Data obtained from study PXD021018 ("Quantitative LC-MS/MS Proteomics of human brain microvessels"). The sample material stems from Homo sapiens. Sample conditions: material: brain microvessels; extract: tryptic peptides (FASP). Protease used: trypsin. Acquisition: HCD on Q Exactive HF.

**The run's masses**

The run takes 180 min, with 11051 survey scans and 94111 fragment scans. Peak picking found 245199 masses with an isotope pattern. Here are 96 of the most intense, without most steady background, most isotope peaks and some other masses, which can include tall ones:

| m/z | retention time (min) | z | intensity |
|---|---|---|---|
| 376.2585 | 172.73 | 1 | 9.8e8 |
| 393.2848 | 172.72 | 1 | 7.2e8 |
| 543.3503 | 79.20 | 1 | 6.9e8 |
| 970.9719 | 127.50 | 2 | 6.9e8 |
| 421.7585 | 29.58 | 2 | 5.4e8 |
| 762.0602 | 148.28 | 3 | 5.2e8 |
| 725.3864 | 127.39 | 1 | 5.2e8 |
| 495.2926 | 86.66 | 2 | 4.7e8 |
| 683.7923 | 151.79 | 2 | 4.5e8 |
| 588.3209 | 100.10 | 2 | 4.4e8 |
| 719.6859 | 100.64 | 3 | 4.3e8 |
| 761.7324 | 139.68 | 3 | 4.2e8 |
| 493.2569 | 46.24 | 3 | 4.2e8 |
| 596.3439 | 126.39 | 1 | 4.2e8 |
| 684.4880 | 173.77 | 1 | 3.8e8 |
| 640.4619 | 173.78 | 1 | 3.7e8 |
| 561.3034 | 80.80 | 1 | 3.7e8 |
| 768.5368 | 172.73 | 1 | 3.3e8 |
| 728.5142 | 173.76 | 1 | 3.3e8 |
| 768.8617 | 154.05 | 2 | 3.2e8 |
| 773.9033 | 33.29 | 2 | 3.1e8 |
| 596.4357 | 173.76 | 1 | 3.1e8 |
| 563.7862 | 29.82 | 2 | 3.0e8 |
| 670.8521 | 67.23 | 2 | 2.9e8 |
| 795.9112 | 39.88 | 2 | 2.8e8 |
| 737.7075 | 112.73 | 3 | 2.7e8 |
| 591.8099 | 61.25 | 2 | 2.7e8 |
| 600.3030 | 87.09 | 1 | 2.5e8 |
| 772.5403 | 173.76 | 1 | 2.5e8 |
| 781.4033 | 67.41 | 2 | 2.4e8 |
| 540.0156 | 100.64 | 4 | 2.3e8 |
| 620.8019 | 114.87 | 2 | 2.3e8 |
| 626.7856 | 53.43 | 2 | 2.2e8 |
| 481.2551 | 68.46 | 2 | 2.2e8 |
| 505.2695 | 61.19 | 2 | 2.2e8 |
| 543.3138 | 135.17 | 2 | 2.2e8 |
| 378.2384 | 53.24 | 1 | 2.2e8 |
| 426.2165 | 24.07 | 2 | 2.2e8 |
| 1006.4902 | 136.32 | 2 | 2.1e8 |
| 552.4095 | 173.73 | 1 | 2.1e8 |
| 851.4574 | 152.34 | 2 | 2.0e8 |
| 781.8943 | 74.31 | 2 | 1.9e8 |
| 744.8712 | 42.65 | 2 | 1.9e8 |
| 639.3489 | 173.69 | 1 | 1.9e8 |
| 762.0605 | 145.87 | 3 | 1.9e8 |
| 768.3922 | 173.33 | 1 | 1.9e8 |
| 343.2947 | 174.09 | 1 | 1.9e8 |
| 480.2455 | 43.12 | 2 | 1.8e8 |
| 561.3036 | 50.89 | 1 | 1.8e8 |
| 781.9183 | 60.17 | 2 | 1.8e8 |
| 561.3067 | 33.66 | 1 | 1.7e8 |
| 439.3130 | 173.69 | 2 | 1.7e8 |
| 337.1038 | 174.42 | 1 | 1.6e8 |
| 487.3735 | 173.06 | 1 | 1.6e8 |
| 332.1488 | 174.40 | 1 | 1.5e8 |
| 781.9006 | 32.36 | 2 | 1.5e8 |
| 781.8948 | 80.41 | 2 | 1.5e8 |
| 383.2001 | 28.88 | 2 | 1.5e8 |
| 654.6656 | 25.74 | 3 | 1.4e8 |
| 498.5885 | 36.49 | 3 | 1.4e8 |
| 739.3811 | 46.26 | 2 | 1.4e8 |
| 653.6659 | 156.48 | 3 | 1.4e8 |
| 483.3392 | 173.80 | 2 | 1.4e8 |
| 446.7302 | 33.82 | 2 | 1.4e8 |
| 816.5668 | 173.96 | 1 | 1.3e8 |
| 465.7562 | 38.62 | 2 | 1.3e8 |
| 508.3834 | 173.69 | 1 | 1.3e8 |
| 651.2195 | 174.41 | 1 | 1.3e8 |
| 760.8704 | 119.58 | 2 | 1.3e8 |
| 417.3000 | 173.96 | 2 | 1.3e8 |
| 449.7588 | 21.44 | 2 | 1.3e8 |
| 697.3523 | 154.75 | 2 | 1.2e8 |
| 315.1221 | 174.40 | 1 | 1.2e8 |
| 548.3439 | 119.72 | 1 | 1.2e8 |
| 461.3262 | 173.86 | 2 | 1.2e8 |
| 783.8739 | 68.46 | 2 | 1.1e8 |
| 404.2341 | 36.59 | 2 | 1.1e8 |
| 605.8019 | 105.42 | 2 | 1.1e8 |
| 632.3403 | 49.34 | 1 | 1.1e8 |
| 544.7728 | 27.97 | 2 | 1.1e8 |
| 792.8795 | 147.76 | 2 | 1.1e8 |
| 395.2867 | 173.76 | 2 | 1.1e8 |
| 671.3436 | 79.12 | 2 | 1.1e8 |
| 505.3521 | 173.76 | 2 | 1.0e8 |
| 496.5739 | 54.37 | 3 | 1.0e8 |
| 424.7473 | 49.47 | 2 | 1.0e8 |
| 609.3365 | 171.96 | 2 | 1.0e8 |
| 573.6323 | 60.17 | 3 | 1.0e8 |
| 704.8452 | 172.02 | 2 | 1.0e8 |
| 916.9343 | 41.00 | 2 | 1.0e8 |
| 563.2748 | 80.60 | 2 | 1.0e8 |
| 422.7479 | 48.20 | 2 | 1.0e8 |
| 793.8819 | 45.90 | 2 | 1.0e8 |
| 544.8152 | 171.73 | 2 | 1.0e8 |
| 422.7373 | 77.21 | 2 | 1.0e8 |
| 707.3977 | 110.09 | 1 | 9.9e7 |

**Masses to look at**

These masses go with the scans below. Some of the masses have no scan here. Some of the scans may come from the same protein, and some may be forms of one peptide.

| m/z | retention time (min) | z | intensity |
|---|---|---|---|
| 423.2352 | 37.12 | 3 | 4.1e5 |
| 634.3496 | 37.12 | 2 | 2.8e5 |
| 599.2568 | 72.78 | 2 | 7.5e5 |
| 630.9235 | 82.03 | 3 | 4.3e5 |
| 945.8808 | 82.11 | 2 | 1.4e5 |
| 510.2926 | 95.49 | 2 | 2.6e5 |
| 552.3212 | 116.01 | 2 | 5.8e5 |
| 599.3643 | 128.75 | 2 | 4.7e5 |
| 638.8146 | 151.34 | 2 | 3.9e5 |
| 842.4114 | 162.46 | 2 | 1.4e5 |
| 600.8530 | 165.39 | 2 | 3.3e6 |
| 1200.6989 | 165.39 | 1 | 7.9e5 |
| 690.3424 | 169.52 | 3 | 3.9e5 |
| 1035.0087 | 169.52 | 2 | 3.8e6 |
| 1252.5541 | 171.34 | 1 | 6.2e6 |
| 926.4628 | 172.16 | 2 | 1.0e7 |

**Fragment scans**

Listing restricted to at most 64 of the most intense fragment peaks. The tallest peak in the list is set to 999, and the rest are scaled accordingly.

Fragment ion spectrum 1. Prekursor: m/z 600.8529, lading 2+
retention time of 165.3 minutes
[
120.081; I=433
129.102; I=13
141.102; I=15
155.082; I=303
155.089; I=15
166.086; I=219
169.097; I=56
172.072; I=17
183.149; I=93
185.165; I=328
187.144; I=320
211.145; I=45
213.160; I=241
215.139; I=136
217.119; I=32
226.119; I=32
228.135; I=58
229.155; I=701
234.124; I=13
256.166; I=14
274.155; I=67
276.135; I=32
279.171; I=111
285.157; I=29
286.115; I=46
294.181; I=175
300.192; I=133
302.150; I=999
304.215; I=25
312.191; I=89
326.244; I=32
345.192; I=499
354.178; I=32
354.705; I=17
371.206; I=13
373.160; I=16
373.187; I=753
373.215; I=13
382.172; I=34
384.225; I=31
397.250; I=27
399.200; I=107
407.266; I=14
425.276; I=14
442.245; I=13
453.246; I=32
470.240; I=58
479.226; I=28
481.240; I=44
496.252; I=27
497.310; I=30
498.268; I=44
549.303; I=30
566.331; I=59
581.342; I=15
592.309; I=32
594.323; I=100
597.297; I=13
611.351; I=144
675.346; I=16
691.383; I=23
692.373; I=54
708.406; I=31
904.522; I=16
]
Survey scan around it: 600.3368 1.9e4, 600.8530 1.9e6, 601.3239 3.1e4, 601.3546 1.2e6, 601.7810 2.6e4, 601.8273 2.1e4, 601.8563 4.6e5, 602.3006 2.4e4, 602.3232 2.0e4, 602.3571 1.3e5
Peptide call: LVINGNPITIF, near certain, 99%
Source protein: Glyceraldehyde-3-phosphate dehydrogenase (GAPDH, P04406)
Peak identities: immonium F = 120.081; y1 = 166.086; a2 = 185.165; b2 = 213.160; y2 = 279.171; int. ING = 285.157; int. NGN = 286.115; int. PIT-H2O = 294.181; int. PIT = 312.191; b3 = 326.244; int. VING = 384.225; int. INGN = 399.200; int. PITI = 425.276; b5 = 497.310; b6-NH3 = 594.323; b6 = 611.351; b7-NH3 = 691.383; b7 = 708.406; b9-H2O = 904.522

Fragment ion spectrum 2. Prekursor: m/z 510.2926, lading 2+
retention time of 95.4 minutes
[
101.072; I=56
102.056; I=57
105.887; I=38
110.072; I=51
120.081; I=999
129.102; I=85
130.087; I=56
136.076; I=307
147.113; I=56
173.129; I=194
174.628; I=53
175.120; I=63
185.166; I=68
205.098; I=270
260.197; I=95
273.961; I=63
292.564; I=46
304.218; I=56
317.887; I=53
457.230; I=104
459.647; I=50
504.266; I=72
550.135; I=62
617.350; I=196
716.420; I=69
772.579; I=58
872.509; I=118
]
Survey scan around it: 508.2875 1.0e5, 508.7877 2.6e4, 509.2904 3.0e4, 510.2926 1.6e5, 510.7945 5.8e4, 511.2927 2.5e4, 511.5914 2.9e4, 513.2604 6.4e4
Peptide call: FGVVLDEIK, near certain, 99%
Source protein: Coatomer subunit epsilon (COPE, O14579)
Peak identities: immonium E = 102.056; immonium F = 120.081; y1-H2O = 129.102; y1-NH3 = 130.087; y1 = 147.113; b2 = 205.098; y2 = 260.197; int. VLDE = 457.230; y4 = 504.266; y5 = 617.350; y6 = 716.420; y8 = 872.509

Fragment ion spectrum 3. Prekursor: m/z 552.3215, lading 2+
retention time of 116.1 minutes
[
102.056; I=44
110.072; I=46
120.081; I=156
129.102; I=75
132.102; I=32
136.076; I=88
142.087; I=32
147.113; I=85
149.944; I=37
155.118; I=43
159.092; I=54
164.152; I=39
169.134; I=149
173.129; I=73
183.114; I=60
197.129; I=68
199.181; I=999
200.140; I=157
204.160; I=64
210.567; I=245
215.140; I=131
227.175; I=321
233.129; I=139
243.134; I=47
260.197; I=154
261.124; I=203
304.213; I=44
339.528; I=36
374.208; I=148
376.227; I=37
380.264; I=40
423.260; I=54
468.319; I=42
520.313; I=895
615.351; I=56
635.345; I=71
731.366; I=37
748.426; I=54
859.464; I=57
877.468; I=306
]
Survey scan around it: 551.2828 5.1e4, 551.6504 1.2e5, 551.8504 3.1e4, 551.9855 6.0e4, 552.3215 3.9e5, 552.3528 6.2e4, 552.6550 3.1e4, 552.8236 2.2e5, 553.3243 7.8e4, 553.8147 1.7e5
Peptide call: LLEIDPYLK, near certain, 99%
Source protein: 1,4-alpha-glucan-branching enzyme (GBE1, Q04446)
Peak identities: immonium E = 102.056; y1-H2O = 129.102; immonium Y = 136.076; y1 = 147.113; a2 = 199.181; int. LE-CO = 215.140; b2 = 227.175; int. PY-CO = 233.129; int. LE = 243.134; y2 = 260.197; int. PY = 261.124; int. PYL = 374.208; y3 = 423.260; y4 = 520.313; y5 = 635.345; y6 = 748.426; y7-H2O = 859.464; y7 = 877.468

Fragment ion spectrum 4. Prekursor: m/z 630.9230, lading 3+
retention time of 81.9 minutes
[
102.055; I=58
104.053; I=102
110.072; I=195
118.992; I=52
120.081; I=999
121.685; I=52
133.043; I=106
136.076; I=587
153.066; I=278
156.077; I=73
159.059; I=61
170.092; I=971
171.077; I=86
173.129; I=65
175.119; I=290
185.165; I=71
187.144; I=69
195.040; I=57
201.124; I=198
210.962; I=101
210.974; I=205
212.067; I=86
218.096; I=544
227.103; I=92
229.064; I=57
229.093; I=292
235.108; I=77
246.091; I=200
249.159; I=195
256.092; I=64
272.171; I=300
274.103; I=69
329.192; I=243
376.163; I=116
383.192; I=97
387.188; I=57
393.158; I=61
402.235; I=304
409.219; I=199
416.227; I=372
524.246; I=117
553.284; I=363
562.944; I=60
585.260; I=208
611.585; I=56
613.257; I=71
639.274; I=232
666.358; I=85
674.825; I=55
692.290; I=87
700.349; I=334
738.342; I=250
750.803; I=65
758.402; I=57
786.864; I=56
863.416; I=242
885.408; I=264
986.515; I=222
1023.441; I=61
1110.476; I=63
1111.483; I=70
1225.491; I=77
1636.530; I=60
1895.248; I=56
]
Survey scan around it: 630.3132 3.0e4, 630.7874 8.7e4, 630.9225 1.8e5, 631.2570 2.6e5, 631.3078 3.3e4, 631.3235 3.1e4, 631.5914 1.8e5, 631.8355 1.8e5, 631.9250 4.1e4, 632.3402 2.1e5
Peptide call: NMFDGTDSC[Carbamidomethyl]YFHSGPR, near certain, 99%
Source protein: 1,4-alpha-glucan-branching enzyme (GBE1, Q04446)
Peak identities: immonium M = 104.053; immonium H = 110.072; immonium F = 120.081; immonium C(cam) = 133.043; immonium Y = 136.076; y1 = 175.119; a2 = 218.096; b2-NH3 = 229.064; b2 = 246.091; int. DGT-H2O = 256.092; y2 = 272.171; int. DGT = 274.103; y3 = 329.192; b3 = 393.158; y4 = 416.227; y5 = 553.284; y10 2+ = 613.257; y12 2+ = 692.290; y6 = 700.349; y7 = 863.416; y8 = 1023.441; y9 = 1110.476; y9 isotope = 1111.483; y10 = 1225.491

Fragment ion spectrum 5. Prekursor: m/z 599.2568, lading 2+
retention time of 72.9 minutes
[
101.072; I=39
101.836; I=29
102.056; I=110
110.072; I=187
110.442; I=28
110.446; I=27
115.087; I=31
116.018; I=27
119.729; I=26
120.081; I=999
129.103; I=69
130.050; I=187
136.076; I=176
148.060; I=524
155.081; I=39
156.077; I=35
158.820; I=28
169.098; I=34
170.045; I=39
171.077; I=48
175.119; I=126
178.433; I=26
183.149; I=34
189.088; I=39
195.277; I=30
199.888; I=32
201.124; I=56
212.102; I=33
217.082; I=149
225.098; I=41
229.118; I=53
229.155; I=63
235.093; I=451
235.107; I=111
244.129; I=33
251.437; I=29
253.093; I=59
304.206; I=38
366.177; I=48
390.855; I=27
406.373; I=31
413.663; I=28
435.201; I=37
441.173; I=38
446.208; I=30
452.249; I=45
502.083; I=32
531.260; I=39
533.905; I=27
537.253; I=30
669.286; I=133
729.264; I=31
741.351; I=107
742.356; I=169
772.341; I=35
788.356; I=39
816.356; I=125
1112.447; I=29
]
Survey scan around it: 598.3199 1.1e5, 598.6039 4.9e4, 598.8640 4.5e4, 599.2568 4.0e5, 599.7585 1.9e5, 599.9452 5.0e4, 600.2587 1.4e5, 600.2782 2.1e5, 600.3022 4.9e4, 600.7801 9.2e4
Peptide call: LDHSTDFFSE, near certain, 99%
Source protein: 1,4-alpha-glucan-branching enzyme (GBE1, Q04446)
Peak identities: immonium E = 102.056; immonium H = 110.072; immonium F = 120.081; y1-H2O = 130.050; y1 = 148.060; int. ST-H2O = 171.077; int. ST = 189.088; a2 = 201.124; y2-H2O = 217.082; int. HS = 225.098; b2 = 229.118; y2 = 235.093; int. FS = 235.107; int. DH = 253.093; b3 = 366.177; b4-H2O = 435.201; int. DHST = 441.173; b6 = 669.286; a7 = 788.356; b7 = 816.356

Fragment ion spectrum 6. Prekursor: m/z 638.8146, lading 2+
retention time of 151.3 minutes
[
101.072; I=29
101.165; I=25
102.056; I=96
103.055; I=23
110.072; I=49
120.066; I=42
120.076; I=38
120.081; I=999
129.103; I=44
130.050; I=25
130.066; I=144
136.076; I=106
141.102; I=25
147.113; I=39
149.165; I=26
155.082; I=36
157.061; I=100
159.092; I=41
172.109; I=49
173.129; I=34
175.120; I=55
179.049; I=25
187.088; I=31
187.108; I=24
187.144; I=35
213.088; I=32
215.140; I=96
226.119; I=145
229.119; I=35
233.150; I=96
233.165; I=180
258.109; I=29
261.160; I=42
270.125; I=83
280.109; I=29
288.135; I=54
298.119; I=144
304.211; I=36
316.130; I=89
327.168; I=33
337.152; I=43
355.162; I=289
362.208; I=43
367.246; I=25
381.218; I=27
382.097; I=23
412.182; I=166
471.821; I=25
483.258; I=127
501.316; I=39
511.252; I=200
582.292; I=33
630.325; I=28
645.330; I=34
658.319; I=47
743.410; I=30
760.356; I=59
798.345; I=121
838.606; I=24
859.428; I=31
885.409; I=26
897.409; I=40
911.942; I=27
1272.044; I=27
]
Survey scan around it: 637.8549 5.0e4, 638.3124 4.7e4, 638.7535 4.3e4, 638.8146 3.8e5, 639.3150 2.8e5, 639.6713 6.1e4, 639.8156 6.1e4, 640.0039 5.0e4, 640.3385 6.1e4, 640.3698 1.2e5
Peptide call: EWAPGAEGVFLT, likely, 80%
Source protein: 1,4-alpha-glucan-branching enzyme (GBE1, Q04446), if the peptide is right
Peak identities: a1 = 102.056; y1 = 120.066; immonium F = 120.081; immonium W = 159.092; y2-H2O = 215.140; int. APG = 226.119; y2 = 233.150; int. GAE = 258.109; a2 = 288.135; b2-H2O = 298.119; b2 = 316.130; int. PGAE = 355.162; y3-H2O = 362.208; int. PGAEG = 412.182; int. PGAEGV = 511.252; b8 = 798.345; b9 = 897.409

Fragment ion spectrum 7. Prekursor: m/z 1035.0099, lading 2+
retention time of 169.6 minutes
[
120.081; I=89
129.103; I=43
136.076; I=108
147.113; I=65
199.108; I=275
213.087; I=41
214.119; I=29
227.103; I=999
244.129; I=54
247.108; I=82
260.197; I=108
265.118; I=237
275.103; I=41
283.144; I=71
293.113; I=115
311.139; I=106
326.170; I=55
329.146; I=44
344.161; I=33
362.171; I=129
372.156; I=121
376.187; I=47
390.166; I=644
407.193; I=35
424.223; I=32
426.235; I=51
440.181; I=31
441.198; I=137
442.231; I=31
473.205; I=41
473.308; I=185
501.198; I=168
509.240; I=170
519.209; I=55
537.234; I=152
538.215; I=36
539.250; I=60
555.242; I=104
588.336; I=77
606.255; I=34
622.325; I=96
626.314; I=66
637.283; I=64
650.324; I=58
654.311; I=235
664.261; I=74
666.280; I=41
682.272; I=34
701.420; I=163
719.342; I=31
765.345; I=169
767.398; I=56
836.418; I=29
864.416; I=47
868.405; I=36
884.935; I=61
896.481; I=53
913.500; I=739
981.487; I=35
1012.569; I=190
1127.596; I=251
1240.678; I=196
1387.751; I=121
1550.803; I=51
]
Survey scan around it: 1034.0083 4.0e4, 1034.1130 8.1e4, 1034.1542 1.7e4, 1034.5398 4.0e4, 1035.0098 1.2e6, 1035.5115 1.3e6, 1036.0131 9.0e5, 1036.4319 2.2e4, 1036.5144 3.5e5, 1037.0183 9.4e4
Peptide call: EYPEYFLDVPDLDNVIK, near certain, 99%
Source protein: Very-long-chain 3-oxoacyl-CoA reductase (HSD17B12, Q53GQ0)
Peak identities: immonium F = 120.081; y1-H2O = 129.103; immonium Y = 136.076; y1 = 147.113; int. PE-CO = 199.108; int. PD = 213.087; int. NV = 214.119; int. PE = 227.103; y2 = 260.197; a2 = 265.118; b2-H2O = 275.103; int. YF-CO = 283.144; b2 = 293.113; int. YF = 311.139; int. PDL = 326.170; int. DNV = 329.146; a3 = 362.171; b3-H2O = 372.156; int. FLD = 376.187; b3 = 390.166; int. YFL = 424.223; int. EYF = 440.181; int. PDLD = 441.198; int. LDNV = 442.231; y4 = 473.308; b4-H2O = 501.198; b4 = 519.209; int. PEYF = 537.234; int. YFLD = 539.250; int. PDLDN = 555.242; y5 = 588.336; int. PDLDNV = 654.311; b5-H2O = 664.261; b5 = 682.272; y6 = 701.420; int. PEYFLD = 765.345; y13-NH3 2+ = 767.398; y8 = 913.500; y9 = 1012.569; y10 = 1127.596; y11 = 1240.678; y12 = 1387.751; y13 = 1550.803

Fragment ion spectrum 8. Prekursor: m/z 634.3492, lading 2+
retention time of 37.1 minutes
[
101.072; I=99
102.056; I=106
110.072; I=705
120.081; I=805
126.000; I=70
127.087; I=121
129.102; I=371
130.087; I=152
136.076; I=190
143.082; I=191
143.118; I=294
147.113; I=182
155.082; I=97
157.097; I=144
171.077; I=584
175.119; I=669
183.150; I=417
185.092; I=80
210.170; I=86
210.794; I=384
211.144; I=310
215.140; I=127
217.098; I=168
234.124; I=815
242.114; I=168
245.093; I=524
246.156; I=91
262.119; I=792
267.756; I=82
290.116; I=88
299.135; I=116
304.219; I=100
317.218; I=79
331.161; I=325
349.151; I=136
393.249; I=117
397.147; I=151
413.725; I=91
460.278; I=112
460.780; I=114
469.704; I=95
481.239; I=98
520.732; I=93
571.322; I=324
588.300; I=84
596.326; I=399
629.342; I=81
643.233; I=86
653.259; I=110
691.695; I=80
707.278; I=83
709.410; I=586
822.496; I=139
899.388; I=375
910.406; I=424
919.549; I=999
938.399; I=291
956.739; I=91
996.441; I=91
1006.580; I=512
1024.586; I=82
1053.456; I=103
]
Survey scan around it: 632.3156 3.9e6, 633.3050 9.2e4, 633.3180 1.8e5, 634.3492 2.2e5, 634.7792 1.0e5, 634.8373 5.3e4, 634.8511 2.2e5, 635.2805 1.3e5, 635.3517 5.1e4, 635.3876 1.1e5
Peptide call: NFSPIINHVAR, near certain, 99%
Source protein: Copine-3 (CPNE3, O75131)
Peak identities: immonium H = 110.072; immonium F = 120.081; int. SP-CO = 157.097; y1 = 175.119; int. PI-CO = 183.150; int. SP = 185.092; int. PI = 211.144; a2 = 234.124; b2-NH3 = 245.093; y2 = 246.156; b2 = 262.119; b3 = 349.151; y8 2+ = 460.278; y8 2+ isotope = 460.780; y5 = 596.326; y6 = 709.410; y7 = 822.496; y8 = 919.549; y9 = 1006.580

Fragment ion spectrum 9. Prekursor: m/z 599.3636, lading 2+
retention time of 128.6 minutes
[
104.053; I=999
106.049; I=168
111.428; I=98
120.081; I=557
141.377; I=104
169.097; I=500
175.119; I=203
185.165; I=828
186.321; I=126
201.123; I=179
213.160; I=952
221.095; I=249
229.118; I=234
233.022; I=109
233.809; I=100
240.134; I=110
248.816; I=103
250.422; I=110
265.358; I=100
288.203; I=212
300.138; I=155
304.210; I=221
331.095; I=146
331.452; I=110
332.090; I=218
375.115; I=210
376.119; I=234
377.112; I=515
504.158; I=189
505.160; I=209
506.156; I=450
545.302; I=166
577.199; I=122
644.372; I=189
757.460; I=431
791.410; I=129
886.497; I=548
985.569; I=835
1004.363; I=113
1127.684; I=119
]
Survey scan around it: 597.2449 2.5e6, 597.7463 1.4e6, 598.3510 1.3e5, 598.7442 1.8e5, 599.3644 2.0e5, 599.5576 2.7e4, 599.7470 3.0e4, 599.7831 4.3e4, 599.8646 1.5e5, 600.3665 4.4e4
Peptide call: LVVELVQELR, near certain, 99%
Source protein: ALK and LTK ligand 2 (ALKAL2, Q6UX46)
Peak identities: y1 = 175.119; a2 = 185.165; b2 = 213.160; y2 = 288.203; y4 = 545.302; y5 = 644.372; y6 = 757.460; y7 = 886.497; y8 = 985.569

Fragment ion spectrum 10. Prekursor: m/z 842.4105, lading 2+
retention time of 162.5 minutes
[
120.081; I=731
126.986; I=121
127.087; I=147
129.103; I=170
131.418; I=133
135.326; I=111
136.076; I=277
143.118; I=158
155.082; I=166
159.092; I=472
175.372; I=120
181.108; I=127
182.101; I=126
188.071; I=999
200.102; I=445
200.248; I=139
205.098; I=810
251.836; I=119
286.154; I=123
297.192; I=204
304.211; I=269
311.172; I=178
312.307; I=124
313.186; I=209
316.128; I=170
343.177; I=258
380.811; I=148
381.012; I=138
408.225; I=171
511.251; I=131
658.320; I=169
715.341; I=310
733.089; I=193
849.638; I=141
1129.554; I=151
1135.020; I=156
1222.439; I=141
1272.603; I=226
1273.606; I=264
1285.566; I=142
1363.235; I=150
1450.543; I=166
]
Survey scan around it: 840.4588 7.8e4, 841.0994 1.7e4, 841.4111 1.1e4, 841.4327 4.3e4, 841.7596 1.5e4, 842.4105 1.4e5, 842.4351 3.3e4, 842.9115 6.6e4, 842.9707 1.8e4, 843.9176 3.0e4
Peptide call: VWGVGNEAGVGPGLGEW, very likely, 90%
Source protein: Very-long-chain 3-oxoacyl-CoA reductase (HSD17B12, Q53GQ0)
Peak identities: immonium W = 159.092; y1 = 205.098; b2 = 286.154; int. GVGP = 311.172; y2-H2O = 316.128; b3 = 343.177; y6 = 658.320; y7 = 715.341

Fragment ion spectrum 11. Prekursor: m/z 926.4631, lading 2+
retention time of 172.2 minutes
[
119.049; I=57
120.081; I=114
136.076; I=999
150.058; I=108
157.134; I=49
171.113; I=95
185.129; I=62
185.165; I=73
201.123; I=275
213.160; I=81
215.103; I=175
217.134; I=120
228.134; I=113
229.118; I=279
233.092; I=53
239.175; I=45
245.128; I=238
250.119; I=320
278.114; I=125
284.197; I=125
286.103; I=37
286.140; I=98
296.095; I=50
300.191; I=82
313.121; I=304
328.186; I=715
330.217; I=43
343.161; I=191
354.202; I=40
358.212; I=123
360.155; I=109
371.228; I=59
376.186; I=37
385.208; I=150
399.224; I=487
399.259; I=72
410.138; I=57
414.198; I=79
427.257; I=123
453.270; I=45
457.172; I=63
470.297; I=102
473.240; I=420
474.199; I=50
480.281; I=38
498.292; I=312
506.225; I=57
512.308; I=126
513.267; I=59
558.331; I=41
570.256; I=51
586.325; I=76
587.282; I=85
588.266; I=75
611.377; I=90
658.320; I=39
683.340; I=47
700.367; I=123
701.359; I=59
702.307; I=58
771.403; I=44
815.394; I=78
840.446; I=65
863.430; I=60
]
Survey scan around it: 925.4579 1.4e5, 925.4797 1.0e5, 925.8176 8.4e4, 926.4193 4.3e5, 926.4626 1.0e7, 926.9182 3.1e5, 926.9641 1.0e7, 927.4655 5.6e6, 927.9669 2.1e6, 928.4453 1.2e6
Peptide call: VDIVAINDPFIDLNYM, near certain, 99%
Source protein: Glyceraldehyde-3-phosphate dehydrogenase (GAPDH, P04406)
Peak identities: immonium F = 120.081; immonium Y = 136.076; y1 = 150.058; b2 = 215.103; int. IVA = 284.197; a3 = 300.191; y2 = 313.121; b3 = 328.186; int. IND = 343.161; int. PFI = 358.212; int. DPF = 360.155; int. FID = 376.186; int. DIVA = 399.224; a4 = 399.259; y3-NH3 = 410.138; int. AIND = 414.198; b4 = 427.257; a5 = 470.297; int. DPFI = 473.240; int. NDPF = 474.199; b5-H2O = 480.281; b5 = 498.292; int. DLNY = 506.225; int. PFIDL = 586.325; b6 = 611.377; int. PFIDLN = 700.367; b8 = 840.446

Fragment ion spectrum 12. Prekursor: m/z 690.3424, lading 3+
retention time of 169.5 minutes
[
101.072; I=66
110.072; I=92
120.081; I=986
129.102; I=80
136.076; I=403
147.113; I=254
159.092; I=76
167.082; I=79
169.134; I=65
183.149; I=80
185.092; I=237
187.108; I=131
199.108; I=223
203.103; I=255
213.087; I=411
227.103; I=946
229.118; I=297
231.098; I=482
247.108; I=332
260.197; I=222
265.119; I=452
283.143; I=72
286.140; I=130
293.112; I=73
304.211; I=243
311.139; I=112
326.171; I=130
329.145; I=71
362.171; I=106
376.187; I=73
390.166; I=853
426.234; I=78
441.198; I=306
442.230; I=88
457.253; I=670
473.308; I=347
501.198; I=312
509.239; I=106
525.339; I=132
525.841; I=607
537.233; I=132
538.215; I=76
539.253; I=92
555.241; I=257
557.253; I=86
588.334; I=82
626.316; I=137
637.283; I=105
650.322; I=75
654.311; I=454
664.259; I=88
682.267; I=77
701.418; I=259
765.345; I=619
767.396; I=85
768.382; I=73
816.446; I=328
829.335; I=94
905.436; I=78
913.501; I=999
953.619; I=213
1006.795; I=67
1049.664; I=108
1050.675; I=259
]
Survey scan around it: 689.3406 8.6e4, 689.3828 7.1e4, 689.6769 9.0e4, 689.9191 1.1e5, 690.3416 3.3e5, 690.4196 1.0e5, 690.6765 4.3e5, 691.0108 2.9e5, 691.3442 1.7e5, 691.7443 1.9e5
Same neutral mass as scan 7, in a different charge state and at about the same time. Recurring here: that scan's b3, b5, y1, y2, y4, y5, y6 and y8.
Peptide call: EYPEYFLDVPDLDNVIK, near certain, 99%
Source protein: Very-long-chain 3-oxoacyl-CoA reductase (HSD17B12, Q53GQ0)
Peak identities: immonium F = 120.081; y1-H2O = 129.102; immonium Y = 136.076; y1 = 147.113; int. PD-CO = 185.092; int. PE-CO = 199.108; int. PD = 213.087; int. PE = 227.103; int. LD = 229.118; y2 = 260.197; a2 = 265.119; int. YF-CO = 283.143; b2 = 293.112; int. YF = 311.139; int. PDL = 326.171; int. DNV = 329.145; a3 = 362.171; int. FLD = 376.187; b3 = 390.166; int. PDLD = 441.198; int. LDNV = 442.230; y8 2+ = 457.253; y4 = 473.308; b4-H2O = 501.198; int. PEYF = 537.233; int. YFLD = 539.253; int. PDLDN = 555.241; y5 = 588.334; int. PEYFL = 650.322; int. PDLDNV = 654.311; b5-H2O = 664.259; b5 = 682.267; y6 = 701.418; int. PEYFLD = 765.345; y13-NH3 2+ = 767.396; y7 = 816.446; b6 = 829.335; y8 = 913.501

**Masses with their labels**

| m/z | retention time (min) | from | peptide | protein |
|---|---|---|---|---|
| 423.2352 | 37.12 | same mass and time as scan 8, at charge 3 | NFSPIINHVAR | CPNE3 |
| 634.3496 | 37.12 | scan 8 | NFSPIINHVAR | CPNE3 |
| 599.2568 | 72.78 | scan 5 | LDHSTDFFSE | GBE1 |
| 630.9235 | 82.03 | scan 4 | NMFDGTDSC[Carbamidomethyl]YFHSGPR | GBE1 |
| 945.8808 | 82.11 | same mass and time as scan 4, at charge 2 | NMFDGTDSC[Carbamidomethyl]YFHSGPR | GBE1 |
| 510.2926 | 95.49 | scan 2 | FGVVLDEIK | COPE |
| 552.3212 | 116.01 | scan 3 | LLEIDPYLK | GBE1 |
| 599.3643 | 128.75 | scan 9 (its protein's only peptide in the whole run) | LVVELVQELR | ALKAL2 (rests on one peptide) |
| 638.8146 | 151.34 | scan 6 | EWAPGAEGVFLT (uncertain) | GBE1, if the peptide is right |
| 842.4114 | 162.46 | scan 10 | VWGVGNEAGVGPGLGEW | HSD17B12 |
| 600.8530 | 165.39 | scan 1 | LVINGNPITIF | GAPDH |
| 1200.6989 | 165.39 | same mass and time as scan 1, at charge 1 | LVINGNPITIF | GAPDH |
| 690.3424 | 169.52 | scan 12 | EYPEYFLDVPDLDNVIK | HSD17B12 |
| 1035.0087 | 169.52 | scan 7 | EYPEYFLDVPDLDNVIK | HSD17B12 |
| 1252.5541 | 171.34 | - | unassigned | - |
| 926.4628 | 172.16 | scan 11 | VDIVAINDPFIDLNYM | GAPDH |

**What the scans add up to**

- Scans 1 and 11: 2 peptides of Glyceraldehyde-3-phosphate dehydrogenase (GAPDH, P04406). These scans cover residues 28-43 and 67-77 of its 335 residues.
- Scans 3, 4 and 5: 3 peptides of 1,4-alpha-glucan-branching enzyme (GBE1, Q04446). These scans cover residues 31-39, 301-316 and 663-672 of its 702 residues. Scan 6 may belong here too.
- Scans 7, 10 and 12: 2 peptides of Very-long-chain 3-oxoacyl-CoA reductase (HSD17B12, Q53GQ0). These scans cover residues 36-52 and 139-155 of its 312 residues.